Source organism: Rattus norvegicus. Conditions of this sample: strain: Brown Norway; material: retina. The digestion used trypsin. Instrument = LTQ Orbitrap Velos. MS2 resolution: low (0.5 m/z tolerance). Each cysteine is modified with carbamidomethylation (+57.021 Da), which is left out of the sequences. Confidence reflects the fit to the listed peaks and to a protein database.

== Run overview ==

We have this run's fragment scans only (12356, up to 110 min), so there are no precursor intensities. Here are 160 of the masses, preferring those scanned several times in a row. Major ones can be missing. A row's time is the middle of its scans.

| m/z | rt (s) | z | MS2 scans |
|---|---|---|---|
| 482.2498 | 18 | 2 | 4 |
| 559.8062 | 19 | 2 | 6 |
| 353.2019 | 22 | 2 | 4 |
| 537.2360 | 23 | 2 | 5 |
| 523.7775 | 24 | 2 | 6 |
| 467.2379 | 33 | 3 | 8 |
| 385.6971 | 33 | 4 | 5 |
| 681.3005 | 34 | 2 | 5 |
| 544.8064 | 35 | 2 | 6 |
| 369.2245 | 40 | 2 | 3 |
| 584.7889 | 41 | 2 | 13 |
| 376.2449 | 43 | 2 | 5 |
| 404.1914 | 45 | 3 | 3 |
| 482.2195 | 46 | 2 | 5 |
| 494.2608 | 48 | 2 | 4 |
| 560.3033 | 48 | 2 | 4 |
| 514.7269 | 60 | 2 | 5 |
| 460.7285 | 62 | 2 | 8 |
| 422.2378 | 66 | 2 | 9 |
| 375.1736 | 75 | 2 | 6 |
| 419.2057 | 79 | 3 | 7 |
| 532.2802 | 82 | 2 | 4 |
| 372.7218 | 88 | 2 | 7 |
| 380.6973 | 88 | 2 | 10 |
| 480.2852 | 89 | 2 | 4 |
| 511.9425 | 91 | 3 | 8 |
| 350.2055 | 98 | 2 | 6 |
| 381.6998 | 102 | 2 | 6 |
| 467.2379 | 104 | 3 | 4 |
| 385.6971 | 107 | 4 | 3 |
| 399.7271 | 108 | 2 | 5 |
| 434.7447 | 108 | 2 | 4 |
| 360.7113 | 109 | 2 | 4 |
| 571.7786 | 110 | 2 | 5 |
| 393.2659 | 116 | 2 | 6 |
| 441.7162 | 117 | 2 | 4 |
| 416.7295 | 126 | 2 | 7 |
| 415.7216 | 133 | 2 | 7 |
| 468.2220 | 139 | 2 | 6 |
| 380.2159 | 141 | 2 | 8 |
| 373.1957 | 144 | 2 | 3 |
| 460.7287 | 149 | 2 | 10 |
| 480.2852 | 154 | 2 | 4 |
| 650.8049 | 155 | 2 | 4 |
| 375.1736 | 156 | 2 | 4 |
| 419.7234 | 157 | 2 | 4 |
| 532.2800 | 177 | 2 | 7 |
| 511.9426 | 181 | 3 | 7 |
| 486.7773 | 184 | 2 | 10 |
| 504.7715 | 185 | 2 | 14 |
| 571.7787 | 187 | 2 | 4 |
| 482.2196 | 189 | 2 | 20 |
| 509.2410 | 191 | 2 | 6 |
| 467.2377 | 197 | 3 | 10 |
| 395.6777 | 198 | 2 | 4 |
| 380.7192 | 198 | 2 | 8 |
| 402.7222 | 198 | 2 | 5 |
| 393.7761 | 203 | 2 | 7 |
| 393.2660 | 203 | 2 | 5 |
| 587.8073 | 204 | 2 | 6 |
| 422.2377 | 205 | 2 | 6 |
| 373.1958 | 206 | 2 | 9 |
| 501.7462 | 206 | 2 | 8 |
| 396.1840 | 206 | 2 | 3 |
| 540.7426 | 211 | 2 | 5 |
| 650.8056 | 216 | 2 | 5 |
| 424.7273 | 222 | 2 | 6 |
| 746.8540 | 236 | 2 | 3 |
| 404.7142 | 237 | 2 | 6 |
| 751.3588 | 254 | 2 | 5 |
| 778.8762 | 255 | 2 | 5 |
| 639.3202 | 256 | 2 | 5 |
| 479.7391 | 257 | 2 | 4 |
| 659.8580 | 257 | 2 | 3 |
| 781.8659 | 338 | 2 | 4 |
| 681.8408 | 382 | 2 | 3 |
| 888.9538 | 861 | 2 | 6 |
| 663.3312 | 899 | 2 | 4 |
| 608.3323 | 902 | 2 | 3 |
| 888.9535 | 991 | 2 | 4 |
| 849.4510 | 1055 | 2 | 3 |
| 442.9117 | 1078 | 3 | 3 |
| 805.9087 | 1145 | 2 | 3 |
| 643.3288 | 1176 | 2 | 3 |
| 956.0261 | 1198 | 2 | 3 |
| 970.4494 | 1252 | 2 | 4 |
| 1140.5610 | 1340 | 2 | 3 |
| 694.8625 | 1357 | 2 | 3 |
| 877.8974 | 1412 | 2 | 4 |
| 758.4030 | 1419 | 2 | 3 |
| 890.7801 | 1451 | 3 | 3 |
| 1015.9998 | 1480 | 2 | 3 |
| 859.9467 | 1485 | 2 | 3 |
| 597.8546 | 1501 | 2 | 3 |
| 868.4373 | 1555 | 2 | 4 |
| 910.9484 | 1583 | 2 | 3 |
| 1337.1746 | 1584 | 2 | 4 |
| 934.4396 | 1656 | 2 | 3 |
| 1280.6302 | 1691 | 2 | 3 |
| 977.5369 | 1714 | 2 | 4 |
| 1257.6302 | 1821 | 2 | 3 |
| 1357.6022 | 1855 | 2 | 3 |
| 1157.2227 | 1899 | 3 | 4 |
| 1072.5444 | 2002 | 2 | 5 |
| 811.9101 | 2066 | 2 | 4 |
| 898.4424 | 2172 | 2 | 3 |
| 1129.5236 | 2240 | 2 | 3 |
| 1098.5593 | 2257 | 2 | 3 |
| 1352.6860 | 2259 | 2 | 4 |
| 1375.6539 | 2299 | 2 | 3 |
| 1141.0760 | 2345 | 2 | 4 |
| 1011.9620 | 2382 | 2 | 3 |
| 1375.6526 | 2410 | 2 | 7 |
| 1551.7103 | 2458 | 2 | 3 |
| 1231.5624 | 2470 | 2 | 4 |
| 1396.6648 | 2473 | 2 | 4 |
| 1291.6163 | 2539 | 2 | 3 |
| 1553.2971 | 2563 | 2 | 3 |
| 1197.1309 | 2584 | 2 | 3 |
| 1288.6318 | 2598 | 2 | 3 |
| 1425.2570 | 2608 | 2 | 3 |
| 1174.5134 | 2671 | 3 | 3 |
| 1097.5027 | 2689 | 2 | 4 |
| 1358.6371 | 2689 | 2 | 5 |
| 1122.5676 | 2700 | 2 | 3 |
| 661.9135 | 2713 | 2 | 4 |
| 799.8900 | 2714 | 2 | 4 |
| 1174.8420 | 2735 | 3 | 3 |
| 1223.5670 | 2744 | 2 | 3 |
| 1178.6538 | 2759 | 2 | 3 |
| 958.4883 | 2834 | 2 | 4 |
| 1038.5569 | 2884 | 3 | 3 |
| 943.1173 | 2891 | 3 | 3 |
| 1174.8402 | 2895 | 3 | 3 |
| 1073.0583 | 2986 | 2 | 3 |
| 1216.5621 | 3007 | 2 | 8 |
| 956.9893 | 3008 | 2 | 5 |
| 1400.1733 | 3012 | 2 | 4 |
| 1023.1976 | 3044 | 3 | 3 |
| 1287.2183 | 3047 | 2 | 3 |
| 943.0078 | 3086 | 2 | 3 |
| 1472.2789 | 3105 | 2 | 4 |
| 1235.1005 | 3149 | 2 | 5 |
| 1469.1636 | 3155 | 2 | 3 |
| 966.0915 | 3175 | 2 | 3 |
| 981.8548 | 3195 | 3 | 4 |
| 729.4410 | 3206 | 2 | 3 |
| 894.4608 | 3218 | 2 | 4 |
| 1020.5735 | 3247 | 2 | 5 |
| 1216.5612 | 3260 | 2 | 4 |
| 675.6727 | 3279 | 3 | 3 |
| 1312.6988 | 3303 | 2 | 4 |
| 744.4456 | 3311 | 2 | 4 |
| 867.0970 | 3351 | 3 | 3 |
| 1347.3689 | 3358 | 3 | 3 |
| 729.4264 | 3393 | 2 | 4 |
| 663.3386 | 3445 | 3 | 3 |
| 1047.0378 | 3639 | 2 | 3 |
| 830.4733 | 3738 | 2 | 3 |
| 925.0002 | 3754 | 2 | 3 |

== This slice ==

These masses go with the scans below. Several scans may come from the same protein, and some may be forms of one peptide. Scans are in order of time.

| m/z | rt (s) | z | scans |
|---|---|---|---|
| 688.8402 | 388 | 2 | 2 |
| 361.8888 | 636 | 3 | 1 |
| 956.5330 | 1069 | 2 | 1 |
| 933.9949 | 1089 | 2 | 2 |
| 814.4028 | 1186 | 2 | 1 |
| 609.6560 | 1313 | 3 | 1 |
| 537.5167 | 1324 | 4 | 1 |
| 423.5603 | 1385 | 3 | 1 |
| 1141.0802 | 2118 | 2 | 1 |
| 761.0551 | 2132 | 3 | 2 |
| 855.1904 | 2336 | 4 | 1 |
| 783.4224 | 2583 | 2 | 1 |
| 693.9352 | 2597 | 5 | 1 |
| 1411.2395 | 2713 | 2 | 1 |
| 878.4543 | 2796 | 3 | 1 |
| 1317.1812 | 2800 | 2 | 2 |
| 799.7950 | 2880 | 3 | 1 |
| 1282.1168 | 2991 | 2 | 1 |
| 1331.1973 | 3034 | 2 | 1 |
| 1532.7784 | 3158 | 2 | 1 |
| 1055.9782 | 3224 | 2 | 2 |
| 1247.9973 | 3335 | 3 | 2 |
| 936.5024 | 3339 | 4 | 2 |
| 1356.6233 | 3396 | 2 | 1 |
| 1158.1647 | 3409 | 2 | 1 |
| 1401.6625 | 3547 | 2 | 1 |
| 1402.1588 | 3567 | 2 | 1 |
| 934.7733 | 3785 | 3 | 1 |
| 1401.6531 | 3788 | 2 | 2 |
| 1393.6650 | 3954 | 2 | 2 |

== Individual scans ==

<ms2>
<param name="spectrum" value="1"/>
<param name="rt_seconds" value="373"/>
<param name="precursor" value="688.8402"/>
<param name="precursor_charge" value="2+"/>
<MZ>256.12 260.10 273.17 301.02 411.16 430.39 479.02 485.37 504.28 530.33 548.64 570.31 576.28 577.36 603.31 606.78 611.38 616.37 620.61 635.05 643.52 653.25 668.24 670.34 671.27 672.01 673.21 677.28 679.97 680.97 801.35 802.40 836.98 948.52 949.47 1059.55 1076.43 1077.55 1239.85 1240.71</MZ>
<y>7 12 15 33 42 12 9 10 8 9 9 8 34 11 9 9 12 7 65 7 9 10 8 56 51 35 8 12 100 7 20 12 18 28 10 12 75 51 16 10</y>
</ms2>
Likeliest peptide: HYQGTVDKLCR
Match probability: 0.90
Ions assigned: 576.28 = y4, 948.52 = y8, 1076.43 = y9, 620.61 = y10^2+, 301.02 = b2, 801.35 = b7, 1059.55 = y9-17, 611.38 = y10-18^2+, 411.16 = b3-18, 570.31 = b5-17, 668.24 = b6-18, 273.17 = a2, 679.97 = precursor-18^2+, 577.36 = y4 13C, 802.40 = b7 13C, 949.47 = y8 13C, 1077.55 = y9 13C

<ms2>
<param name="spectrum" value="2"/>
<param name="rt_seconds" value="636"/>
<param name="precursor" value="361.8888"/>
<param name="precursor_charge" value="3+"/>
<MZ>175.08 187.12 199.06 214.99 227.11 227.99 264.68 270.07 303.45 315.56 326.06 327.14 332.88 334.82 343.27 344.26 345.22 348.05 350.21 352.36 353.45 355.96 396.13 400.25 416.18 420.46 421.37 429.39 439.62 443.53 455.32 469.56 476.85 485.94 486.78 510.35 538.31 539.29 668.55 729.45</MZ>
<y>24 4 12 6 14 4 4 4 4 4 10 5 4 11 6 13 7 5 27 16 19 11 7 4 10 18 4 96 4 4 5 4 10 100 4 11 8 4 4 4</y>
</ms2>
Likeliest peptide: unknown

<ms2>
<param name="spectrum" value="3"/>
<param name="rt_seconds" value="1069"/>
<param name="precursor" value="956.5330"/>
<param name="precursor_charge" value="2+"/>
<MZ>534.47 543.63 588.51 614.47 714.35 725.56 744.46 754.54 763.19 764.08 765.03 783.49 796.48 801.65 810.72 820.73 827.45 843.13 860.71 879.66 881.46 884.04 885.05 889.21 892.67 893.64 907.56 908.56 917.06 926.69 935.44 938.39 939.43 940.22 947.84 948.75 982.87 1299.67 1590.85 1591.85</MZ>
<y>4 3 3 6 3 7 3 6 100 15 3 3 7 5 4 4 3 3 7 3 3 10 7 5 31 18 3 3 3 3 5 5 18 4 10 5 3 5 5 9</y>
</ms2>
Likeliest peptide: RAIVVGERTEGGALDLQK
Match probability: 0.90
Ions assigned: 744.46 = y7, 801.65 = y8, 843.13 = y16^2+, 725.56 = b7, 881.46 = b8, 763.19 = b15^2+, 783.49 = y8-18, 1299.67 = y12-17, 947.84 = precursor-18^2+

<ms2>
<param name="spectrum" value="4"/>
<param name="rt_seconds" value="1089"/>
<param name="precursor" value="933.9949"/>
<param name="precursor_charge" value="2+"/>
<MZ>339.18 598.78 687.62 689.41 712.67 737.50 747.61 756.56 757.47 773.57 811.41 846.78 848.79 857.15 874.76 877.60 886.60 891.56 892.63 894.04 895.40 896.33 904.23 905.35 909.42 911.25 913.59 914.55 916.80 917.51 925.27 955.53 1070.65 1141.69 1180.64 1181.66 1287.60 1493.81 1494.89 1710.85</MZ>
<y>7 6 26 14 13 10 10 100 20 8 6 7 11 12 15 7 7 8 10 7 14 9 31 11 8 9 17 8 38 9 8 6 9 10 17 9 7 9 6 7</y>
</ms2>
Likeliest peptide: LLEAHYARPEIAEQAR
Match probability: 0.90
Ions assigned: 687.62 = y6, 913.59 = y8, 756.56 = y13^2+, 877.60 = y15^2+, 1180.64 = b10, 1493.81 = b13, 811.41 = b14^2+, 895.40 = y8-18, 339.18 = b3-17, 747.61 = b13^2+ or y13-18^2+, 925.27 = precursor-18^2+, 896.33 = y8-18 13C, 914.55 = y8 13C, 1181.66 = b10 13C

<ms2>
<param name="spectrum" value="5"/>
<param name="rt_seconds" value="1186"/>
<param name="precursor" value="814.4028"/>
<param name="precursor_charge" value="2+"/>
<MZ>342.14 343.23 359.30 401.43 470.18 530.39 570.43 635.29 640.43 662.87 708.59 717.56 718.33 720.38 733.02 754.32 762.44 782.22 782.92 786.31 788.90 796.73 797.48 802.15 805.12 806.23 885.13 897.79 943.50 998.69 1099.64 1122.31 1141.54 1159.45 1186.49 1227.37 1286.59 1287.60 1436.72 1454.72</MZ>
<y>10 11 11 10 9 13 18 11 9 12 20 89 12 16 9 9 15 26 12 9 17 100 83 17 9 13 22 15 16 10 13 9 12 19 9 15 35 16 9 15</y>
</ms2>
Likeliest peptide: GHFQNTEFHELIR
Match probability: 0.99
Ions assigned: 401.43 = y3, 530.39 = y4, 943.50 = y7, 1286.59 = y10, 717.56 = y11^2+, 342.14 = b3, 470.18 = b4, 343.23 = b6^2+, 1227.37 = b10, 1141.54 = y9-17, 1436.72 = b12-17, 786.31 = a7 or y12^2+, 797.48 = y6-17 or b7-17, 1287.60 = y10 13C

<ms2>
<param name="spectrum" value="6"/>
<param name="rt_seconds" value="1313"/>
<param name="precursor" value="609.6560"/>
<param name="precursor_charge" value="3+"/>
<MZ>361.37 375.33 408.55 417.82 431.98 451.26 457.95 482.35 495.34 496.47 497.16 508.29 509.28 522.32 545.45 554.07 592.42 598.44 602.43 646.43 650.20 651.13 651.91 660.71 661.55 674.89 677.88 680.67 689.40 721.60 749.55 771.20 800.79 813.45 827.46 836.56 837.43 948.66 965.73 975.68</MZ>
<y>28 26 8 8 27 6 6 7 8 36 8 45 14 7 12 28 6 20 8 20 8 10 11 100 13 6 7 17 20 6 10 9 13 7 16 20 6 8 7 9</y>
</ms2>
Likeliest peptide: NIRHEVLEDNVGYLR
Match probability: 0.99
Ions assigned: 451.26 = y3, 508.29 = y4, 361.37 = y6^2+, 836.56 = y7, 965.73 = y8, 482.35 = y12^3+, 800.79 = y13^2+, 749.55 = b6, 375.33 = b6^2+, 431.98 = b7^2+, 496.47 = b8^2+, 554.07 = b9^2+, 660.71 = b11^2+, 509.28 = y4 13C, 837.43 = y7 13C

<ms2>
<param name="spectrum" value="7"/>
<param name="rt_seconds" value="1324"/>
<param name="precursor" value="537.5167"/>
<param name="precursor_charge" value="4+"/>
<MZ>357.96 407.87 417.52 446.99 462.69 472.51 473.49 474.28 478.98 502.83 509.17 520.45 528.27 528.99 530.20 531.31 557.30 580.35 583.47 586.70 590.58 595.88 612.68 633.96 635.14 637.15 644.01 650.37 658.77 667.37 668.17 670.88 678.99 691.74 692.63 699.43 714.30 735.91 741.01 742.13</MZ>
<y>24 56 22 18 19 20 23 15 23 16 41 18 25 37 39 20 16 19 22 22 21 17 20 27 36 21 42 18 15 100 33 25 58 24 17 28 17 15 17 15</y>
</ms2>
Likeliest peptide: FTDRGHFQNTEFHELIR
Match probability: 0.99
Ions assigned: 530.20 = y4, 667.37 = y5, 407.87 = y6^2+, 644.01 = y10^2+, 714.30 = b6, 357.96 = b6^2+, 741.01 = b12^2+, 650.37 = y5-17, 668.17 = y5 13C

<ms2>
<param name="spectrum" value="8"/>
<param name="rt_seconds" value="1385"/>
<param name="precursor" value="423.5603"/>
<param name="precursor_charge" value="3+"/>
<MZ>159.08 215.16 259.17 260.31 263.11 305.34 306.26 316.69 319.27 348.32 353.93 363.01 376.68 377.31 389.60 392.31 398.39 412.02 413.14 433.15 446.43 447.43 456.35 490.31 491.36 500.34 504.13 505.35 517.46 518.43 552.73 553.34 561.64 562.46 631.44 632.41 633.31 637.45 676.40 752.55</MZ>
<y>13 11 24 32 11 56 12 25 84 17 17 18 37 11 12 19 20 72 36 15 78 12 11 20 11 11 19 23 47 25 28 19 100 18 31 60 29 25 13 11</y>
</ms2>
Likeliest peptide: FDRFADASVLK
Match probability: 0.99
Ions assigned: 260.31 = y2, 446.43 = y4, 517.46 = y5, 259.17 = y5^2+, 632.41 = y6, 316.69 = y6^2+, 504.13 = y9^2+, 561.64 = y10^2+, 263.11 = b2, 637.45 = b5, 319.27 = b5^2+, 752.55 = b6, 376.68 = b6^2+, 505.35 = b9^2+, 447.43 = y4 13C, 633.31 = y6 13C

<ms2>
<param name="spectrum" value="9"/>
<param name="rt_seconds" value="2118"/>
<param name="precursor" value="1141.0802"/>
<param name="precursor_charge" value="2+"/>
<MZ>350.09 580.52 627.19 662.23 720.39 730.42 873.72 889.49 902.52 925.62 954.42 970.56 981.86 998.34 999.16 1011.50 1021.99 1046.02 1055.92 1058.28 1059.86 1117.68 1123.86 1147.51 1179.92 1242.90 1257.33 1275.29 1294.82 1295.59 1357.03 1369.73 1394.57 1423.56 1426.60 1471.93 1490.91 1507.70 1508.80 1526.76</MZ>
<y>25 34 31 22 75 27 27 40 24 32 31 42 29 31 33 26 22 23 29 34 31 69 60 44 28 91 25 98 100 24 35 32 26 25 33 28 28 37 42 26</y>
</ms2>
Likeliest peptide: IGNFTIQNVFPQSDGDSSKVK
Match probability: 0.90
Ions assigned: 720.39 = y7, 1147.51 = y11, 1294.82 = y12, 1507.70 = y14, 925.62 = y17^2+, 999.16 = y18^2+, 1055.92 = y19^2+, 970.56 = b9-17, 1508.80 = y14 13C

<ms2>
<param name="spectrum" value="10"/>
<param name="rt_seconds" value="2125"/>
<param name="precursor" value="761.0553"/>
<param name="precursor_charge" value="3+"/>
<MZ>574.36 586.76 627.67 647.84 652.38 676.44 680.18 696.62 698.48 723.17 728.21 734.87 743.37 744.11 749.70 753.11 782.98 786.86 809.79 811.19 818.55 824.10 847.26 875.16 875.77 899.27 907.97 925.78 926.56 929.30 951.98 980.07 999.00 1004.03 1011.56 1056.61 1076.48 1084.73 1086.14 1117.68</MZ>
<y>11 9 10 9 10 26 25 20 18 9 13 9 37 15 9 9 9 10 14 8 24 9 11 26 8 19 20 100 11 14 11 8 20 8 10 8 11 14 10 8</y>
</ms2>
Likeliest peptide: IGNFTIQNVFPQSDGDSSKVK
Match probability: 0.90
Ions assigned: 574.36 = y11^2+, 647.84 = y12^2+, 818.55 = y15^2+, 875.16 = y16^2+, 925.78 = y17^2+, 999.00 = y18^2+, 1084.73 = y20^2+, 1117.68 = b10-17

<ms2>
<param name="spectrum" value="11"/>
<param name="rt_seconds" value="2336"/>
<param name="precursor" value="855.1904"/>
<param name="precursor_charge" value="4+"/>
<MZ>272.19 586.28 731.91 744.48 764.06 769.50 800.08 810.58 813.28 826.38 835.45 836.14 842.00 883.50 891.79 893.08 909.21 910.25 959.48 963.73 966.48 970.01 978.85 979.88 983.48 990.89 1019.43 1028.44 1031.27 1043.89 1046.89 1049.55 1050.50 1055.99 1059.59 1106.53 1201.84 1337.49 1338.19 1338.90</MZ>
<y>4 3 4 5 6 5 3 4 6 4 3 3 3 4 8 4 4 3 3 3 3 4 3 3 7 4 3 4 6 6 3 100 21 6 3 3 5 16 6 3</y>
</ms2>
Likeliest peptide: VITFHKKEPFELEAFYTNLHEVPYPDPR as its M+1 isotope
Match probability: 0.80
Also possible: VITFHKKEPFELEAFYTN[+0.9840]LHEVPYPDPR [0.05]
Ions assigned (top candidate): 272.19 = y2, 744.48 = y6, 1031.27 = y17^2+, 983.48 = b8, 800.08 = b13^2+, 835.45 = b14^2+, 909.21 = b15^2+, 1337.49 = b22^2+, 1049.55 = b26^3+

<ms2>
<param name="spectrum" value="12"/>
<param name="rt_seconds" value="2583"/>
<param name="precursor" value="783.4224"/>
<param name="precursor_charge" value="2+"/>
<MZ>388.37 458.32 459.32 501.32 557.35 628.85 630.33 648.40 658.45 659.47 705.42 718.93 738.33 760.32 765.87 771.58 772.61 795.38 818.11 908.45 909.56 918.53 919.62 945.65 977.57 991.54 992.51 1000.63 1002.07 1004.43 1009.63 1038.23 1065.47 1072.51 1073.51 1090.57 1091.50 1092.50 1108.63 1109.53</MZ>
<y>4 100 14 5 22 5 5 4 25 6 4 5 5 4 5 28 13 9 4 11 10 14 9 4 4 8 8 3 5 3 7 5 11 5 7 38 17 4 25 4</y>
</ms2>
Likeliest peptide: IGQSDFFLTVPVSR
Match probability: 0.90
Ions assigned: 458.32 = y4, 557.35 = y5, 658.45 = y6, 771.58 = y7, 918.53 = y8, 501.32 = b5, 648.40 = b6, 795.38 = b7, 908.45 = b8, 1009.63 = b9, 1108.63 = b10, 630.33 = b6-18, 991.54 = b9-18, 992.51 = b9-17, 1090.57 = b10-18, 459.32 = y4 13C, 659.47 = y6 13C, 772.61 = y7 13C, 919.62 = y8 13C, 1091.50 = b10-18 13C, 1109.53 = b10 13C

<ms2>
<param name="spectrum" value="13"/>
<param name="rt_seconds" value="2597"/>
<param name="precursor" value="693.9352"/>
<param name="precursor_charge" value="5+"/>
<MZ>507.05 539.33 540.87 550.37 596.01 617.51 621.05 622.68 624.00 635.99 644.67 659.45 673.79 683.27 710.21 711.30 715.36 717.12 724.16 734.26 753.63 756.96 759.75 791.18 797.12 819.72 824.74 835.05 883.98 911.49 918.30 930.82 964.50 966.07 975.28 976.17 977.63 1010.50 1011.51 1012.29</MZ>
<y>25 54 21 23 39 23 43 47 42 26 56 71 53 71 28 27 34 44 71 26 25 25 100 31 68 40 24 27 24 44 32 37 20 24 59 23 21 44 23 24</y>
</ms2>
Likeliest peptide: YGSHKDLYILMSHTSGSAAEAFAHTMQDLQR
Match probability: 0.90
Ions assigned: 659.45 = y5, 550.37 = y9^2+, 624.00 = y10^2+, 835.05 = y23^3+, 964.50 = b8, 539.33 = b9^2+, 596.01 = b10^2+, 975.28 = b18^2+, 1010.50 = b19^2+, 717.12 = b20^3+, 966.07 = b18-18^2+

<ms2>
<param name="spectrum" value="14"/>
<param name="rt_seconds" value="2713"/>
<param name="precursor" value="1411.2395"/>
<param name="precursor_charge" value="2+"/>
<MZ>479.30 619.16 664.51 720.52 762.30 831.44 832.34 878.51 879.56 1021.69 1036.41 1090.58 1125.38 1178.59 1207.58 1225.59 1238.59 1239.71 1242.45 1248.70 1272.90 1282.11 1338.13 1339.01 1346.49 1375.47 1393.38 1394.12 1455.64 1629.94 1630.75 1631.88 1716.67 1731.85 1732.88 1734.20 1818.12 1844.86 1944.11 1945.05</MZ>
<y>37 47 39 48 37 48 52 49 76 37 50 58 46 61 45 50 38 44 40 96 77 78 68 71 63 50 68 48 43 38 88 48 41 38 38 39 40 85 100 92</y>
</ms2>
Likeliest peptide: YSADKDVVVLTSGHTGGVAEDIAYILK
Match probability: 0.90
Ions assigned: 720.52 = y6, 1248.70 = y12, 1731.85 = y17, 1844.86 = y18, 1944.11 = y19, 878.51 = b8, 1090.58 = b10, 762.30 = b7-17, 1630.75 = y16 or b16, 1732.88 = y17 13C, 1945.05 = y19 13C

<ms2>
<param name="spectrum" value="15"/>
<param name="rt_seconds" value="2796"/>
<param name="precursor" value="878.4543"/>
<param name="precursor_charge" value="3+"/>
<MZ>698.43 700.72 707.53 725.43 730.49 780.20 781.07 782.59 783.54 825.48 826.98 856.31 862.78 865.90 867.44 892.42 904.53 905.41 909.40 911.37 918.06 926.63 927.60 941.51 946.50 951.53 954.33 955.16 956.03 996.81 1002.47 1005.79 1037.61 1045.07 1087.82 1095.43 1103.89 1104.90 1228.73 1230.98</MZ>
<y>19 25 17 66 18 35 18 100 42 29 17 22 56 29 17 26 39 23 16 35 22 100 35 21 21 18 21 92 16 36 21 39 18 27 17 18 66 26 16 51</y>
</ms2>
Likeliest peptide: HNPGGPSSAVPLVLSYFQGPEAGPVR
Match probability: 0.90
Ions assigned: 725.43 = y7, 782.59 = y8, 865.90 = y16^2+, 1037.61 = y20^2+, 904.53 = b10, 862.78 = b17^2+, 926.63 = b18^2+, 955.16 = b19^2+, 1103.89 = b22^2+, 707.53 = b15^2+ or y7-18, 783.54 = y8 13C, 905.41 = b10 13C

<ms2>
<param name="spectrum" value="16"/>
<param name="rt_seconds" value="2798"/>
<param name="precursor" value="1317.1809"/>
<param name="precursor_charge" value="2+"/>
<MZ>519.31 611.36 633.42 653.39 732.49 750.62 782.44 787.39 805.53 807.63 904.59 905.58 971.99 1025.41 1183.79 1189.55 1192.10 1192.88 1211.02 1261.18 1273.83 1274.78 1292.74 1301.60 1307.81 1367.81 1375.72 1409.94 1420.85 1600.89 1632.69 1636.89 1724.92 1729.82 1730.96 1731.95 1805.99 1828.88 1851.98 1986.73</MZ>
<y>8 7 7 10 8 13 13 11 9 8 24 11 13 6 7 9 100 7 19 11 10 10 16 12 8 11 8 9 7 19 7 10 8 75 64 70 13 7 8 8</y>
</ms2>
Likeliest peptide: HNPGGPSSAVPLVLSYFQGPEAGPVR
Match probability: 0.90
Ions assigned: 782.44 = y8, 1307.81 = y12, 1420.85 = y13, 1729.82 = y16, 1828.88 = y17, 1192.10 = y24^2+, 805.53 = b9, 904.59 = b10, 1851.98 = b18, 611.36 = y6-17, 787.39 = b9-18, 905.58 = b10 13C, 1730.96 = y16 13C

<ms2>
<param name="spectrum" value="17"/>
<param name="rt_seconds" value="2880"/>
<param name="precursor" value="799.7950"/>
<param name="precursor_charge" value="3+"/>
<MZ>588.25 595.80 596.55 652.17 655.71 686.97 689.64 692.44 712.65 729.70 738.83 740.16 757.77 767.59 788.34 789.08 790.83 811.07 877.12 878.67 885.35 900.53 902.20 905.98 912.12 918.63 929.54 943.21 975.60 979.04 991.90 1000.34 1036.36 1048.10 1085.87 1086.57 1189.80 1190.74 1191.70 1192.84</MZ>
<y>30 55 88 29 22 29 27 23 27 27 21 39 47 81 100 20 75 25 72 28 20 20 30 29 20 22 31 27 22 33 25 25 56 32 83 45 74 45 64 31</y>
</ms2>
Likeliest peptide: QVVNFGPGPAKLPYSVLLEIQK
Match probability: 0.90
Ions assigned: 929.54 = y8, 1189.80 = y10, 652.17 = y11^2+, 877.12 = y16^2+, 905.98 = y17^2+, 979.04 = y18^2+, 1036.36 = y19^2+, 1085.87 = y20^2+, 588.25 = b5, 1190.74 = y10 13C

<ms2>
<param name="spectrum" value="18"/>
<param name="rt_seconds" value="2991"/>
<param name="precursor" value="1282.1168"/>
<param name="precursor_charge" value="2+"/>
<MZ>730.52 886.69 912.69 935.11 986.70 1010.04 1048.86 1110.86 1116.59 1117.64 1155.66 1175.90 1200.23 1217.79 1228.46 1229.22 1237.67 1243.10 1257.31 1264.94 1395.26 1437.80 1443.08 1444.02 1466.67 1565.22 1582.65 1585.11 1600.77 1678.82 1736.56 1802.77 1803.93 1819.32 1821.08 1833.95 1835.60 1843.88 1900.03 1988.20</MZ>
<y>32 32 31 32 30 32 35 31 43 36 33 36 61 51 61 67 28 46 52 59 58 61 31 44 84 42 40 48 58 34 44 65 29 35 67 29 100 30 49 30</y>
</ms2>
Likeliest peptide: EPFELEAFYTNLHEVPYPDPR
Match probability: 0.60
Ions assigned: 1437.80 = y12, 1600.77 = y13, 1217.79 = y20^2+

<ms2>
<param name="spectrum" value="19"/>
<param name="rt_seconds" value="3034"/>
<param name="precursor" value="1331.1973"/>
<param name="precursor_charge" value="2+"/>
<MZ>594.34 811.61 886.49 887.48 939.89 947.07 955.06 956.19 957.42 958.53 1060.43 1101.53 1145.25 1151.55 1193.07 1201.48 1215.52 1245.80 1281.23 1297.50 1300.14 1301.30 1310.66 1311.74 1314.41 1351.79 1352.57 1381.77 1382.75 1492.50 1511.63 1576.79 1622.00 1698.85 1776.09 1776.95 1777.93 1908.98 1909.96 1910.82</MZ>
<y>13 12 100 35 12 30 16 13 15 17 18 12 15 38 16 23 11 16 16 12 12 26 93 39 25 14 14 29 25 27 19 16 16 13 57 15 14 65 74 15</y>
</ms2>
Likeliest peptide: LFISYEPSTLEAPQQAPALTDLTR
Match probability: 0.90
Ions assigned: 886.49 = y8, 957.42 = y9, 1310.66 = y12, 1381.77 = y13, 1908.98 = y18, 955.06 = y18^2+, 1101.53 = y20^2+, 1151.55 = b10, 1351.79 = b12, 1576.79 = b14, 887.48 = y8 13C, 1311.74 = y12 13C, 1382.75 = y13 13C, 1909.96 = y18 13C

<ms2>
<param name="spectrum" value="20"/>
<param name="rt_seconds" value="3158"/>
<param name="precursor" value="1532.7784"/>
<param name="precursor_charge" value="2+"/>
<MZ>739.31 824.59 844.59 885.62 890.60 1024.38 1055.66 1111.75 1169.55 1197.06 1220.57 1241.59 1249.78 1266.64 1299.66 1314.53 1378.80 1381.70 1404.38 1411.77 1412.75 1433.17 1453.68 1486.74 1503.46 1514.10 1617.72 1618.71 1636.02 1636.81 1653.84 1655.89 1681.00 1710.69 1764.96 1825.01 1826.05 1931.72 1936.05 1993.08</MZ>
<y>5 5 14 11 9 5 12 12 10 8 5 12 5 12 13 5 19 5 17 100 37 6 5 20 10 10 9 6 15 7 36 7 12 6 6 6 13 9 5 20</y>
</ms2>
Likeliest peptide: SLGPLGGGGQTWEGSGVLPCVGIPAEQALEK
Match probability: 0.90
Ions assigned: 885.62 = y8, 1055.66 = y10, 1314.53 = y12, 1411.77 = y13, 1681.00 = y16, 1825.01 = y18, 1404.38 = y28^2+, 1433.17 = y29^2+, 824.59 = b10, 1111.75 = b12, 1653.84 = b18, 1936.05 = y19-18, 1636.02 = b18-18, 1993.08 = b21-17, 1412.75 = y13 13C

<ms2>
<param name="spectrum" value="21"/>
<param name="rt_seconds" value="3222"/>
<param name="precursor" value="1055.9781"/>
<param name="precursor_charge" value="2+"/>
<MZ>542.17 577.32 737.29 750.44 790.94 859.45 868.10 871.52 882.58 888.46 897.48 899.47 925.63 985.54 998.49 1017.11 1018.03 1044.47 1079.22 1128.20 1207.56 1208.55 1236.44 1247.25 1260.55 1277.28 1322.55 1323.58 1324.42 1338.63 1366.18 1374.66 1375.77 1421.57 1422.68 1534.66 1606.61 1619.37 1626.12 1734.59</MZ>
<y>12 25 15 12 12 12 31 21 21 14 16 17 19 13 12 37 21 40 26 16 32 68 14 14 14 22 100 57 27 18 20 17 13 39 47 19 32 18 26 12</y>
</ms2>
Likeliest peptide: NFDEALVDYFCDEFKAK
Match probability: 0.99
Ions assigned: 737.29 = y6, 897.48 = y7, 1044.47 = y8, 1207.56 = y9, 1322.55 = y10, 1421.57 = y11, 1534.66 = y12, 1734.59 = y14, 868.10 = y14^2+, 925.63 = y15^2+, 577.32 = b5, 1374.66 = b11, 1323.58 = y10 13C, 1375.77 = b11 13C

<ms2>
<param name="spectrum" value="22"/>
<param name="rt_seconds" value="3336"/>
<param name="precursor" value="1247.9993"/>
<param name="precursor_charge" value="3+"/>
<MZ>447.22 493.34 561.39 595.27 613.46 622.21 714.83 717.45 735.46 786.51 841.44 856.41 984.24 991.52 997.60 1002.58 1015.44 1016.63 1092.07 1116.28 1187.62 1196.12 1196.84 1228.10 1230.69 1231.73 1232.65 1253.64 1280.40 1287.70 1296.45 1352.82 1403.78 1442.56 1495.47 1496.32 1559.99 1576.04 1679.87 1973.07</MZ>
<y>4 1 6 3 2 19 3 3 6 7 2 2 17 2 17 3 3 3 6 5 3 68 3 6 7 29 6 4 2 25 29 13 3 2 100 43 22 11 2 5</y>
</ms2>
Likeliest peptide: LFISYEPSTLEAPQQAPALTDLTREELLAQIQR
Match probability: 0.90
Ions assigned: 841.44 = y7, 984.24 = y17^2+, 1196.12 = y21^2+, 1231.73 = y22^2+, 1296.45 = y23^2+, 1352.82 = y24^2+, 1495.47 = y27^2+, 997.60 = y27^3+, 1559.99 = y28^2+, 1280.40 = b11

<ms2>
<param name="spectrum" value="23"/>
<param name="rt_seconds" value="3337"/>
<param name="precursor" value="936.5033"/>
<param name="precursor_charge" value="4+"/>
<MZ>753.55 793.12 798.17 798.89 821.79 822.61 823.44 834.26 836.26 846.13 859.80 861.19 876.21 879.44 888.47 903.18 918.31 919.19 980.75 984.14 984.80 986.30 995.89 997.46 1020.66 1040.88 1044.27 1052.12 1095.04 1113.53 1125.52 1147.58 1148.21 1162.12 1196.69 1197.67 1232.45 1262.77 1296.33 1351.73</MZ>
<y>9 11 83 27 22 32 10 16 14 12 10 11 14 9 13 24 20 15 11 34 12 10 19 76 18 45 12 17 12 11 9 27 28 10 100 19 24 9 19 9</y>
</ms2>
Likeliest peptide: LFISYEPSTLEAPQQAPALTDLTREELLAQIQR as its M+1 isotope
Match probability: 0.15
Also possible: LFISYEPSTLEAPQQ[+0.9840]APALTDLTREELLAQIQR [0.05]; LFISYEPSTLEAPQ[+0.9840]QAPALTDLTREELLAQIQR [0.05]
Ions assigned (top candidate): 793.12 = y13^2+, 984.14 = y17^2+, 1147.58 = y20^2+, 798.17 = y21^3+, 821.79 = y22^3+, 1296.33 = y23^2+, 997.46 = y27^3+, 753.55 = b6, 1351.73 = b12, 888.47 = b16^2+

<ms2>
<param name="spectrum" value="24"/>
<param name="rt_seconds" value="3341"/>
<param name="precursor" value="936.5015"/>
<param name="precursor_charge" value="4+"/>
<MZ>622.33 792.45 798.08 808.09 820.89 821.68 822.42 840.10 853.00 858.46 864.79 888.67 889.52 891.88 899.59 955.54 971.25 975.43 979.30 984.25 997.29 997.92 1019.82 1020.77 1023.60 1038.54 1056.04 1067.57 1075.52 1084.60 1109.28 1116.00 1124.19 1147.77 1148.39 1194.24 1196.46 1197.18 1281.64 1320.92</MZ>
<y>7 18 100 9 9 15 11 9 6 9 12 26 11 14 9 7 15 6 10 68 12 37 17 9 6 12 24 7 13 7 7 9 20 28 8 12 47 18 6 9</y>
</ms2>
Likeliest peptide: LFISYEPSTLEAPQQAPALTDLTREELLAQIQR as its M+1 isotope
Match probability: 0.85
Ions assigned: 984.25 = y17^2+, 1019.82 = y18^2+, 1147.77 = y20^2+, 1196.46 = y21^2+, 798.08 = y21^3+, 821.68 = y22^3+, 864.79 = y23^3+, 997.29 = y27^3+, 1038.54 = b9, 853.00 = b15^2+, 888.67 = b16^2+, 822.42 = a7

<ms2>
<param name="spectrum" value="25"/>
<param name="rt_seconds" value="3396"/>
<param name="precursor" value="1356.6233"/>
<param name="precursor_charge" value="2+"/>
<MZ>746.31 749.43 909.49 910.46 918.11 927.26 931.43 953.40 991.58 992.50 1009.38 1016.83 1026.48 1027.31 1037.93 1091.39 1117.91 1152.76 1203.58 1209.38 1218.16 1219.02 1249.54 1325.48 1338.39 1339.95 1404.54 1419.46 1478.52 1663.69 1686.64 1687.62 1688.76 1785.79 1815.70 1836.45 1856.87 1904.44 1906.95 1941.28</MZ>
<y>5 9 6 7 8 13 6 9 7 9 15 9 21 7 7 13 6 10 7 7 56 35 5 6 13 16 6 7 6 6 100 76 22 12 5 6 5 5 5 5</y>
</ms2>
Likeliest peptide: YNPGSYSSAVPLLCSYFFEEEPR
Match probability: 0.90
Ions assigned: 953.40 = y7, 1203.58 = y9, 1686.64 = y13, 1785.79 = y14, 1856.87 = y15, 1218.16 = y21^2+, 927.26 = b9, 1026.48 = b10, 1906.95 = b17, 909.49 = b9-18, 910.46 = b9-17, 1009.38 = b10-17, 1027.31 = b10 13C, 1687.62 = y13 13C

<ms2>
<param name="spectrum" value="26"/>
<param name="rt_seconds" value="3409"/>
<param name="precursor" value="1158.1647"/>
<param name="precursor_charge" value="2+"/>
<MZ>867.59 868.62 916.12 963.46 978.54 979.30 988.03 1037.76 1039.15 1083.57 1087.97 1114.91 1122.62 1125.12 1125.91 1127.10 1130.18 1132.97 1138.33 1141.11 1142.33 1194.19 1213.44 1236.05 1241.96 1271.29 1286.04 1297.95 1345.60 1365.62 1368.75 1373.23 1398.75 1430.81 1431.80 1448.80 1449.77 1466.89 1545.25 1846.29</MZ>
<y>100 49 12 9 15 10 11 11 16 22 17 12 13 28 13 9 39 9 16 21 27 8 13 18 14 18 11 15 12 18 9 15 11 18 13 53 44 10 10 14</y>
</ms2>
Likeliest peptide: VIFVQGGGTGQFSAVPLNLIGLK
Match probability: 0.90
Ions assigned: 867.59 = y8, 1037.76 = y10, 978.54 = y20^2+, 1448.80 = b15, 1430.81 = b15-18, 868.62 = y8 13C, 1431.80 = b15-18 13C, 1449.77 = b15 13C

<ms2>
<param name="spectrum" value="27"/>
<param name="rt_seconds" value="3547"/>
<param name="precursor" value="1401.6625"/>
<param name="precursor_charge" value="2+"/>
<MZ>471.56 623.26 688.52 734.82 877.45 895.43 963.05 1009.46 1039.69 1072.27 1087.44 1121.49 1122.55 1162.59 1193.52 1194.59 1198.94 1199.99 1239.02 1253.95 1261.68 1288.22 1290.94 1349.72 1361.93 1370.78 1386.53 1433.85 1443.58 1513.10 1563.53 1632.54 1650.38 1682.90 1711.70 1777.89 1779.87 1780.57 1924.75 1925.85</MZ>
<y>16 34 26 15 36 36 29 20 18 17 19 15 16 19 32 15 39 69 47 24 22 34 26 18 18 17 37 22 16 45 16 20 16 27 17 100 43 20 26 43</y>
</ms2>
Likeliest peptide: VLLDNYCFPENLMGMQAAIEQAM[+15.9949]K
Match probability: 0.90
Ions assigned: 877.45 = y8, 1193.52 = y11, 1777.89 = y16, 1924.75 = y17, 963.05 = y17^2+, 1239.02 = y21^2+, 1122.55 = b9, 1925.85 = b16, 1779.87 = b15-18, 1194.59 = y11 13C

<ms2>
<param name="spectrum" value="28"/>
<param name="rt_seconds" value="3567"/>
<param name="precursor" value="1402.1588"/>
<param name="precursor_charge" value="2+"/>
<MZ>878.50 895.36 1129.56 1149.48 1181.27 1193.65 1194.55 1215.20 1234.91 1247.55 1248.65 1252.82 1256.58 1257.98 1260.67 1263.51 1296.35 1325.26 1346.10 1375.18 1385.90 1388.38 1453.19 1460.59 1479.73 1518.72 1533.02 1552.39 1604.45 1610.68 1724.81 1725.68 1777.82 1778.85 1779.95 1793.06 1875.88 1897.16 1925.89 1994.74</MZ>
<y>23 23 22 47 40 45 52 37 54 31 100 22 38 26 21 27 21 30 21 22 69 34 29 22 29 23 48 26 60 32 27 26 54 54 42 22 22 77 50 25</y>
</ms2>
Likeliest peptide: VLLDNYCFPEN[+0.9840]LMGMQAAIEQAM[+15.9949]K
Match probability: 0.35
Also possible: VLLDNYCFPENLMGMQAAIEQAM[+15.9949]K as its M+1 isotope [0.10]; VLLDNYCFPENLMGMQAAIEQ[+0.9840]AM[+15.9949]K [0.10]; VLLDNYCFPENLMGM[+15.9949]QAAIEQAMK as its M+1 isotope [0.05]
Ions assigned (top candidate): 1193.65 = y11, 1778.85 = y16, 1925.89 = y17, 1296.35 = y22^2+, 878.50 = b7, 1479.73 = b12, 1610.68 = b13, 1779.95 = y16 13C

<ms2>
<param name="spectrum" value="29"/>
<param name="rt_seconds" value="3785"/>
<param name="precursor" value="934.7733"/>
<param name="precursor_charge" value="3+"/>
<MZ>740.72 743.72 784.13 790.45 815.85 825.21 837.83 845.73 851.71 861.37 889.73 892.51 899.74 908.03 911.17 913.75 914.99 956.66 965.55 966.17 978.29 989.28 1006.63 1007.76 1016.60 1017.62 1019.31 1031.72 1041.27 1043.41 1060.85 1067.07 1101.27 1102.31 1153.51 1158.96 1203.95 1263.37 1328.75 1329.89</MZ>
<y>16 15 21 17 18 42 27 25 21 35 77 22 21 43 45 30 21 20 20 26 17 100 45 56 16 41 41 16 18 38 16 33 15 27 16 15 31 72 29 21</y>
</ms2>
Likeliest peptide: VLLDNYCFPENLM[+15.9949]GMQAAIEQAMK
Match probability: 0.45
Also possible: VLLDNYCFPENLMGM[+15.9949]QAAIEQAMK [0.10]
Ions assigned (top candidate): 790.45 = y7, 861.37 = y8, 989.28 = y9, 889.73 = y16^2+, 1043.41 = y18^2+, 1263.37 = b22^2+, 1328.75 = b23^2+

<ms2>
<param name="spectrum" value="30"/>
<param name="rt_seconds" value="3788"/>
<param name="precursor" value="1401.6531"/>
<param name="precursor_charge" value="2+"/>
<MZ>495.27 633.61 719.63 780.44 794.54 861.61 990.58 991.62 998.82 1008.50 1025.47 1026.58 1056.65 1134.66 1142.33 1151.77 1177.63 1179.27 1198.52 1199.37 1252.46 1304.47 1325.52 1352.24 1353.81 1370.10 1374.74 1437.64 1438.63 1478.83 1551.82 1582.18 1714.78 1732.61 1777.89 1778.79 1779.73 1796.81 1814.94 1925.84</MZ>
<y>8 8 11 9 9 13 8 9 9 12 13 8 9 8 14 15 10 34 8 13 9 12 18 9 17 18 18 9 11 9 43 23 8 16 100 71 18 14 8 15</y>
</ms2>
Likeliest peptide: VLLDNYCFPENLM[+15.9949]GMQAAIEQAMK
Match probability: 0.85
Ions assigned: 861.61 = y8, 1177.63 = y11, 1437.64 = y13, 1551.82 = y14, 1777.89 = y16, 1352.24 = y23^2+, 1025.47 = b8, 1478.83 = b12, 1008.50 = b8-17, 1796.81 = b15-17, 719.63 = y13^2+ or y6, 1026.58 = b8 13C, 1778.79 = y16 13C

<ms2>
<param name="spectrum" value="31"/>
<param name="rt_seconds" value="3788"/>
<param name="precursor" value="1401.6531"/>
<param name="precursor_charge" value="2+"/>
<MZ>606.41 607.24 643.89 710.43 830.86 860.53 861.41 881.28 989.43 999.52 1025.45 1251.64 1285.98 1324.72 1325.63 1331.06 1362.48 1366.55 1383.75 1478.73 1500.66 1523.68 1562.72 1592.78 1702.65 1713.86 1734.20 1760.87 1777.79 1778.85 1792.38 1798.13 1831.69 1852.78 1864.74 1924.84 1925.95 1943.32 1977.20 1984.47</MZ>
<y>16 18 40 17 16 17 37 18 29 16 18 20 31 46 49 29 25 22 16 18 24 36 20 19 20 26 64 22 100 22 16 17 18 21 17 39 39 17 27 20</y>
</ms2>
Likeliest peptide: VLLDNYCFPENLM[+15.9949]GMQAAIEQAMK
Match probability: 0.45
Also possible: VLLDNYCFPENLMGM[+15.9949]QAAIEQAMK [0.40]
Ions assigned (top candidate): 606.41 = y5, 861.41 = y8, 989.43 = y9, 1324.72 = y12, 1777.79 = y16, 1924.84 = y17, 1025.45 = b8, 1251.64 = b10, 1478.73 = b12, 710.43 = y13-18^2+, 1760.87 = y16-17, 1778.85 = y16 13C, 1925.95 = y17 13C

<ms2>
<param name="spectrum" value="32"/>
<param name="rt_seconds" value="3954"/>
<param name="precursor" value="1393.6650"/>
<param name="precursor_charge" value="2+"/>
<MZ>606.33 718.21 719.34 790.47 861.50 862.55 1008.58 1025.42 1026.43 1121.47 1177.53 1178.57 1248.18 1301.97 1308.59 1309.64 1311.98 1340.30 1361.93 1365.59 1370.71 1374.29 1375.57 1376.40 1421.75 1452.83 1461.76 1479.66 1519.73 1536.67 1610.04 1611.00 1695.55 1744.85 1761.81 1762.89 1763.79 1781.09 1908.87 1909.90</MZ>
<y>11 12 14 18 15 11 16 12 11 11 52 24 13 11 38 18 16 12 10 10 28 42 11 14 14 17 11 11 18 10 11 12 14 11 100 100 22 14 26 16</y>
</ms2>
Relative to scan 30, the neutral mass is about 15.98 Da lighter. Recurring here: that scan's b8, y8 and y11. Moved by the same mass: scan 30's y13 to 1421.75, y16 to 1761.81.
Likeliest peptide: VLLDNYCFPENLMGMQAAIEQAMK
Match probability: 0.90
Ions assigned: 606.33 = y5, 719.34 = y6, 790.47 = y7, 861.50 = y8, 1177.53 = y11, 1308.59 = y12, 1421.75 = y13, 1761.81 = y16, 1908.87 = y17, 718.21 = b6, 1025.42 = b8, 1365.59 = b11, 1744.85 = y16-17, 862.55 = y8 13C, 1178.57 = y11 13C, 1309.64 = y12 13C, 1762.89 = y16 13C, 1909.90 = y17 13C

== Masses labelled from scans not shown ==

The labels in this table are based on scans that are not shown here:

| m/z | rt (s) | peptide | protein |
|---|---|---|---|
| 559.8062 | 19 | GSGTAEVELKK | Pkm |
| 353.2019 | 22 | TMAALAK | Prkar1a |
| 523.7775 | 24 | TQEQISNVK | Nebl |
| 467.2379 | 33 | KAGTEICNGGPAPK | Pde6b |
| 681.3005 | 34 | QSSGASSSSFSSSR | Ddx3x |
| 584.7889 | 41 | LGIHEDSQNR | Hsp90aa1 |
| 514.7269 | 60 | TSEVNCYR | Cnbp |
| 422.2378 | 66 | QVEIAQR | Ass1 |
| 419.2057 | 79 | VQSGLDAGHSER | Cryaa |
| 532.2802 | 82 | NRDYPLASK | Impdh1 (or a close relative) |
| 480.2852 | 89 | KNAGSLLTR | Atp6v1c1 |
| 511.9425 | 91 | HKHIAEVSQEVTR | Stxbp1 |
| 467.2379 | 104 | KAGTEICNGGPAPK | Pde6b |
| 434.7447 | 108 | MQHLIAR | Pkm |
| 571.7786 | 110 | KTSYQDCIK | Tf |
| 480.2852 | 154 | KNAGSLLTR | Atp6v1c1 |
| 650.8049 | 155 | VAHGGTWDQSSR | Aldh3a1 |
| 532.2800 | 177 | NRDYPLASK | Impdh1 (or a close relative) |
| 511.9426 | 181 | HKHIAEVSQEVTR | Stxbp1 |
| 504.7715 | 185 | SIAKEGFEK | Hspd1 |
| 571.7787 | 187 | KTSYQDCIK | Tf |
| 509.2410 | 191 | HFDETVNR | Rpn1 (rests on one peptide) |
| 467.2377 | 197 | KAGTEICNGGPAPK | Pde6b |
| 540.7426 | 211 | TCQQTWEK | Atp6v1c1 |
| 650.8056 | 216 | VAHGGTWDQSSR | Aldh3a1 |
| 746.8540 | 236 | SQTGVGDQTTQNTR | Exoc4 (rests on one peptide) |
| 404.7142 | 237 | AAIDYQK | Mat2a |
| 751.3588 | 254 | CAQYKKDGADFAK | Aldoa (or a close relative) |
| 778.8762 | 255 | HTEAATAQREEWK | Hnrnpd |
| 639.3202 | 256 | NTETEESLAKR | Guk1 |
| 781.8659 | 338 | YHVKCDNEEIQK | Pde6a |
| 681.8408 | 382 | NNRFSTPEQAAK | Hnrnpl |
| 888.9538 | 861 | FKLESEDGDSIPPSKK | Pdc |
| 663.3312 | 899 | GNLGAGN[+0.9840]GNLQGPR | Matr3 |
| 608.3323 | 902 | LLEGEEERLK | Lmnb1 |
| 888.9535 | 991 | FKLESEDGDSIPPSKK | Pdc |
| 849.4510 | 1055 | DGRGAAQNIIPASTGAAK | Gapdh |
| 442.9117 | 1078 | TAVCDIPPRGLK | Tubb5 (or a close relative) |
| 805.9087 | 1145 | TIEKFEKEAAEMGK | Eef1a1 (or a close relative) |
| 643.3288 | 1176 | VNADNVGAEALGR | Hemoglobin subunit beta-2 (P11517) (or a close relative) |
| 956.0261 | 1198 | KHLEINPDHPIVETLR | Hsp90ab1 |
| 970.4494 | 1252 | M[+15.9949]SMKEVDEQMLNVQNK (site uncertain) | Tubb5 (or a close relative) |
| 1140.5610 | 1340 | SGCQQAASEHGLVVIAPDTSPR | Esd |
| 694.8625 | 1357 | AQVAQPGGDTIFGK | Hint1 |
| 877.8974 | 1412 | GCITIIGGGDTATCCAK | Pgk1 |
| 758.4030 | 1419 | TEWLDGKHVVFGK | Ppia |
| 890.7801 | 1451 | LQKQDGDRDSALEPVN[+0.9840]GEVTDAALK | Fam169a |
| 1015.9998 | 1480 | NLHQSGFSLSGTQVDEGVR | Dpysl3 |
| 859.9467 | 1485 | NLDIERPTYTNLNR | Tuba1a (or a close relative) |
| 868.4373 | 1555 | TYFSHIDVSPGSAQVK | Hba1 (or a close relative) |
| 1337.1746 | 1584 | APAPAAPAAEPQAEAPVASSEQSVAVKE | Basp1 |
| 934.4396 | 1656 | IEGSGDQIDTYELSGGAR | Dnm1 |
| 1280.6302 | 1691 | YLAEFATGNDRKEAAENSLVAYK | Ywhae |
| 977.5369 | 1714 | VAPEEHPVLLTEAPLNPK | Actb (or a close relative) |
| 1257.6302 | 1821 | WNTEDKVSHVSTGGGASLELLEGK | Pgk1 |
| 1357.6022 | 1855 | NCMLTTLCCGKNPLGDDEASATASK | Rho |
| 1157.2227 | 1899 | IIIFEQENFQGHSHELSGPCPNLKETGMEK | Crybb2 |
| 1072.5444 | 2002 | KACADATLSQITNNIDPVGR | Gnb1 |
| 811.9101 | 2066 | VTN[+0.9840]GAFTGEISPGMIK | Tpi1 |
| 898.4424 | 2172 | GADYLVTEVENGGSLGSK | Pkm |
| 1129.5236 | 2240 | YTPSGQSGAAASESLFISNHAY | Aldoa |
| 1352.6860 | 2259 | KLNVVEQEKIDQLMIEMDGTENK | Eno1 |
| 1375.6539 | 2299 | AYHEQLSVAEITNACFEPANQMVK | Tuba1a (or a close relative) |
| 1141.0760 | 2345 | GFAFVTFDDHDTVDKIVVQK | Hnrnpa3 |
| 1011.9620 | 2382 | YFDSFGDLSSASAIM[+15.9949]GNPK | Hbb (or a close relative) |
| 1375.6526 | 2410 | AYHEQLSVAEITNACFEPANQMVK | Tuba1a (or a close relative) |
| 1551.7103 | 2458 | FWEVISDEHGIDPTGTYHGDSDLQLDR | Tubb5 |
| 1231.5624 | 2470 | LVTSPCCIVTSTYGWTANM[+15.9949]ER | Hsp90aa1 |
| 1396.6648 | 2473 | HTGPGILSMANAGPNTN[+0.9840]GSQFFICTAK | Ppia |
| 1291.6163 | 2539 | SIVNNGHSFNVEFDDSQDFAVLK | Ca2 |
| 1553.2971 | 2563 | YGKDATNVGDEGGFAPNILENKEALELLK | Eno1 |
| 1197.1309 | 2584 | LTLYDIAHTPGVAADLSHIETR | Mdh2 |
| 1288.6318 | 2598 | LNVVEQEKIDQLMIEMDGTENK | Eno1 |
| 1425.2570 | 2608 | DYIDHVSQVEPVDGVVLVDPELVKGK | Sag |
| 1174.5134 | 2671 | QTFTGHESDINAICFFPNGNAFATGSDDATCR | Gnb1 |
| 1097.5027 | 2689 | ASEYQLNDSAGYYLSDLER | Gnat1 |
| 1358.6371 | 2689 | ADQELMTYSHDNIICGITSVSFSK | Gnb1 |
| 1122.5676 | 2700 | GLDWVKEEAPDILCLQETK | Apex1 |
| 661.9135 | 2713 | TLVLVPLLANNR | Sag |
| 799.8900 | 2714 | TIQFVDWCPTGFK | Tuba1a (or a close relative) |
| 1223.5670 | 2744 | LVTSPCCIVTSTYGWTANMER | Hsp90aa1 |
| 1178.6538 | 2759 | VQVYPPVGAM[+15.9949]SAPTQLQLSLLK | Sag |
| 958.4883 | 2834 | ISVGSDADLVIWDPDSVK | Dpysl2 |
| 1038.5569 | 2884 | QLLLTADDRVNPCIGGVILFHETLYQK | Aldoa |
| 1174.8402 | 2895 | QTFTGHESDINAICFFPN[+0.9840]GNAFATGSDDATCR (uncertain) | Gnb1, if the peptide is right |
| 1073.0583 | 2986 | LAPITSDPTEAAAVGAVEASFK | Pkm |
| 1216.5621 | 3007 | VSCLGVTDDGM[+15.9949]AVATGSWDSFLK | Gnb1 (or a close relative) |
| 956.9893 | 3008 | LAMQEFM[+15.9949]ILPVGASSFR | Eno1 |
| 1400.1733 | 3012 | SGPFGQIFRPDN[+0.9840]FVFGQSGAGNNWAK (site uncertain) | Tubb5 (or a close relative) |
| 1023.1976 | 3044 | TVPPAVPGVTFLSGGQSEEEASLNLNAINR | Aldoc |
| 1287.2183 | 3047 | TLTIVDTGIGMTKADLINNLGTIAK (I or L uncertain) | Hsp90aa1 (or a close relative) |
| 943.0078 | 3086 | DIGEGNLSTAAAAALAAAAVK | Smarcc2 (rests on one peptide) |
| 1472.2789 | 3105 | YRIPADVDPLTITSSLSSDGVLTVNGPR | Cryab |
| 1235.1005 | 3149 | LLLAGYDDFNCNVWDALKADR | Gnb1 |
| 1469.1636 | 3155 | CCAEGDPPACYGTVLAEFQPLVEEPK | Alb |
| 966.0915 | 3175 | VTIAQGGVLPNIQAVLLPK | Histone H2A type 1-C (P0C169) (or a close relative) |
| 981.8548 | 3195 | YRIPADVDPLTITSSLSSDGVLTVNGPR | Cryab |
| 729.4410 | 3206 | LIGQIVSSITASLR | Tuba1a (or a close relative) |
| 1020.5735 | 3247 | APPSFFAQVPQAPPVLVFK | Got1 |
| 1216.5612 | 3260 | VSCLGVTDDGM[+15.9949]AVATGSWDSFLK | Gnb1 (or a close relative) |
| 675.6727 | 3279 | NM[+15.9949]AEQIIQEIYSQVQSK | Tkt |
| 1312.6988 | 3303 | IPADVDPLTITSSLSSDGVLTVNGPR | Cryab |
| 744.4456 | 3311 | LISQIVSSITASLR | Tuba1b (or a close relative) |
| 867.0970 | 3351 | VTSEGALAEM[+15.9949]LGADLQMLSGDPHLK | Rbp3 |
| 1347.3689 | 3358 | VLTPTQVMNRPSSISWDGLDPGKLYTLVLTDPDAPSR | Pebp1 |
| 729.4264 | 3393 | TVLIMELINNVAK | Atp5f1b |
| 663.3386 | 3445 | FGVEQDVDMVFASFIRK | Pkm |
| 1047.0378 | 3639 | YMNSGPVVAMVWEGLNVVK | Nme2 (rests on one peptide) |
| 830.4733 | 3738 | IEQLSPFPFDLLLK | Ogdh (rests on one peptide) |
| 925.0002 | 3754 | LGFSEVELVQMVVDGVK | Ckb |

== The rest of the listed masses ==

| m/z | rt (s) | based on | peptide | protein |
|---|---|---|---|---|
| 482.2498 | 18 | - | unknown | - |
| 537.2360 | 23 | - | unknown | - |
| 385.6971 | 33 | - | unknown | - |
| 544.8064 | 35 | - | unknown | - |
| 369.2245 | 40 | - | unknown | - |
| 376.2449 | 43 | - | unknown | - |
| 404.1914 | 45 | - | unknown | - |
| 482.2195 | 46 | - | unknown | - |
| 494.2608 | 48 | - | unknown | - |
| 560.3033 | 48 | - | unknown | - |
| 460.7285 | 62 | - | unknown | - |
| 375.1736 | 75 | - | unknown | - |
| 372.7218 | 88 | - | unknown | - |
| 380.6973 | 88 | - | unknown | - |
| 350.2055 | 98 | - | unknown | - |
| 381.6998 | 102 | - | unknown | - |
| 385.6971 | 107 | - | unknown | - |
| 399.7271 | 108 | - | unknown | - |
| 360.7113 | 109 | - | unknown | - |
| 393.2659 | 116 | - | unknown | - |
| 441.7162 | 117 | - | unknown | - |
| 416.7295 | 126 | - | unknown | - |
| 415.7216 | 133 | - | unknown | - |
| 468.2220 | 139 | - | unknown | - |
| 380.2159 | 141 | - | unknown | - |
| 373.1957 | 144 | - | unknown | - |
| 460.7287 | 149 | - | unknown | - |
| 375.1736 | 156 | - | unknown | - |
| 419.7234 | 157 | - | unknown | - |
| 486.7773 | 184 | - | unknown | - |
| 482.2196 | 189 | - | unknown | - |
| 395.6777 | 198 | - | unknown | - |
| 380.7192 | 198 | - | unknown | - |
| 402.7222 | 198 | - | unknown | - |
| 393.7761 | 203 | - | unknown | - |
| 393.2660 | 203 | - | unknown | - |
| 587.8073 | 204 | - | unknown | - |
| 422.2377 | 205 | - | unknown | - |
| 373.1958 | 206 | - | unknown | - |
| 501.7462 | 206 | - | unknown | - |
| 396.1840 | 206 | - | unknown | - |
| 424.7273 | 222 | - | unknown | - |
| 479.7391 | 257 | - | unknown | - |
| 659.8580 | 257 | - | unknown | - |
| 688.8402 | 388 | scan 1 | HYQGTVDKLCR | Stxbp1 |
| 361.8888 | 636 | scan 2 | unknown | - |
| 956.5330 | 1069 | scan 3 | RAIVVGERTEGGALDLQK | Rbp3 |
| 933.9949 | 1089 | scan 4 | LLEAHYARPEIAEQAR | Rbp3 |
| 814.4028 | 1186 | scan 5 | GHFQNTEFHELIR | Rbbp9 |
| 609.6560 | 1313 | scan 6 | NIRHEVLEDNVGYLR | Rbp3 |
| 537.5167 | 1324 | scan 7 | FTDRGHFQNTEFHELIR | Rbbp9 |
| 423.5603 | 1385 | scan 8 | FDRFADASVLK | Rbp3 |
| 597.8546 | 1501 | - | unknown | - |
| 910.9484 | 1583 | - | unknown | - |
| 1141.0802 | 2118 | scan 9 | IGNFTIQNVFPQSDGDSSKVK | Hspa4l |
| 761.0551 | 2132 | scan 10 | IGNFTIQNVFPQSDGDSSKVK | Hspa4l |
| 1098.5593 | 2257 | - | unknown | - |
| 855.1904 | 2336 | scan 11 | VITFHKKEPFELEAFYTNLHEVPYPDPR as its M+1 isotope (uncertain) | Hspa4l |
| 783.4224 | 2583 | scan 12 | IGQSDFFLTVPVSR | Rbp3 |
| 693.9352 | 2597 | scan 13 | YGSHKDLYILMSHTSGSAAEAFAHTMQDLQR | Rbp3 |
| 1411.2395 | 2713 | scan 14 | YSADKDVVVLTSGHTGGVAEDIAYILK | Rbp3 |
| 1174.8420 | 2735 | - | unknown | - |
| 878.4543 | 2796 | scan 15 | HNPGGPSSAVPLVLSYFQGPEAGPVR | Rbp3 |
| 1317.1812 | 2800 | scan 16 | HNPGGPSSAVPLVLSYFQGPEAGPVR | Rbp3 |
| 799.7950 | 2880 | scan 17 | QVVNFGPGPAKLPYSVLLEIQK | Psat1 |
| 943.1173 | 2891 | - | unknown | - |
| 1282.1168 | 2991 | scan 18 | EPFELEAFYTNLHEVPYPDPR (uncertain) | Hspa4l, if the peptide is right |
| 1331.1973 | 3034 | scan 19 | LFISYEPSTLEAPQQAPALTDLTR | Rbp3 |
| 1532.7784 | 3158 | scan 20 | SLGPLGGGGQTWEGSGVLPCVGIPAEQALEK | Rbp3 |
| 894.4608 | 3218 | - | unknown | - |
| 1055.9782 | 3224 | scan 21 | NFDEALVDYFCDEFKAK | Hspa4l |
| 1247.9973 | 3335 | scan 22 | LFISYEPSTLEAPQQAPALTDLTREELLAQIQR | Rbp3 |
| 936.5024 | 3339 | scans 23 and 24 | LFISYEPSTLEAPQQAPALTDLTREELLAQIQR as its M+1 isotope | Rbp3 |
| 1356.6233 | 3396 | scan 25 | YNPGSYSSAVPLLCSYFFEEEPR | Rbp3 |
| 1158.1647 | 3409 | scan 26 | VIFVQGGGTGQFSAVPLNLIGLK | Psat1 |
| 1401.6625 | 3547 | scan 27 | VLLDNYCFPENLMGMQAAIEQAM[+15.9949]K | Rbp3 |
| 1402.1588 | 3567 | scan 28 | VLLDNYCFPEN[+0.9840]LMGMQAAIEQAM[+15.9949]K (only a guess) | Rbp3, if the peptide is right |
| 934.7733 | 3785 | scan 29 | VLLDNYCFPENLM[+15.9949]GMQAAIEQAMK (only a guess) | Rbp3, if the peptide is right |
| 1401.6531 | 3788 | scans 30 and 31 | VLLDNYCFPENLM[+15.9949]GMQAAIEQAMK | Rbp3 |
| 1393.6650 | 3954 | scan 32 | VLLDNYCFPENLMGMQAAIEQAMK | Rbp3 |

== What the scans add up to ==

- Scans 3, 4, 6, 8, 12, 13, 14, 15, 16, 19, 20, 22, 24, 25, 27, 30, 31 and 32: 13 peptides of Retinol-binding protein 3 (Rbp3, G3V8Q4). These scans cover residues 34-57, 87-134, 221-247, 251-268, 271-315, 442-452, 478-503, 644-659, 782-804 and 832-862 of its 1234 residues. Scans 23, 28 and 29 may belong here too.
- Scans 5 and 7: 2 peptides of Serine hydrolase RBBP9 (Rbbp9, O88350). These scans cover residues 160-176 of its 186 residues.
- Scans 9, 10, 11 and 21: 3 peptides of Heat shock 70 kDa protein 4L (Hspa4l, F7F2F3). These scans cover residues 414-430 and 610-658 of its 1017 residues. Scan 18 may belong here too.
- Scans 17 and 26: 2 peptides of Phosphoserine aminotransferase (Psat1, A0A0G2KAC0). These scans cover residues 6-27 and 72-94 of its 370 residues.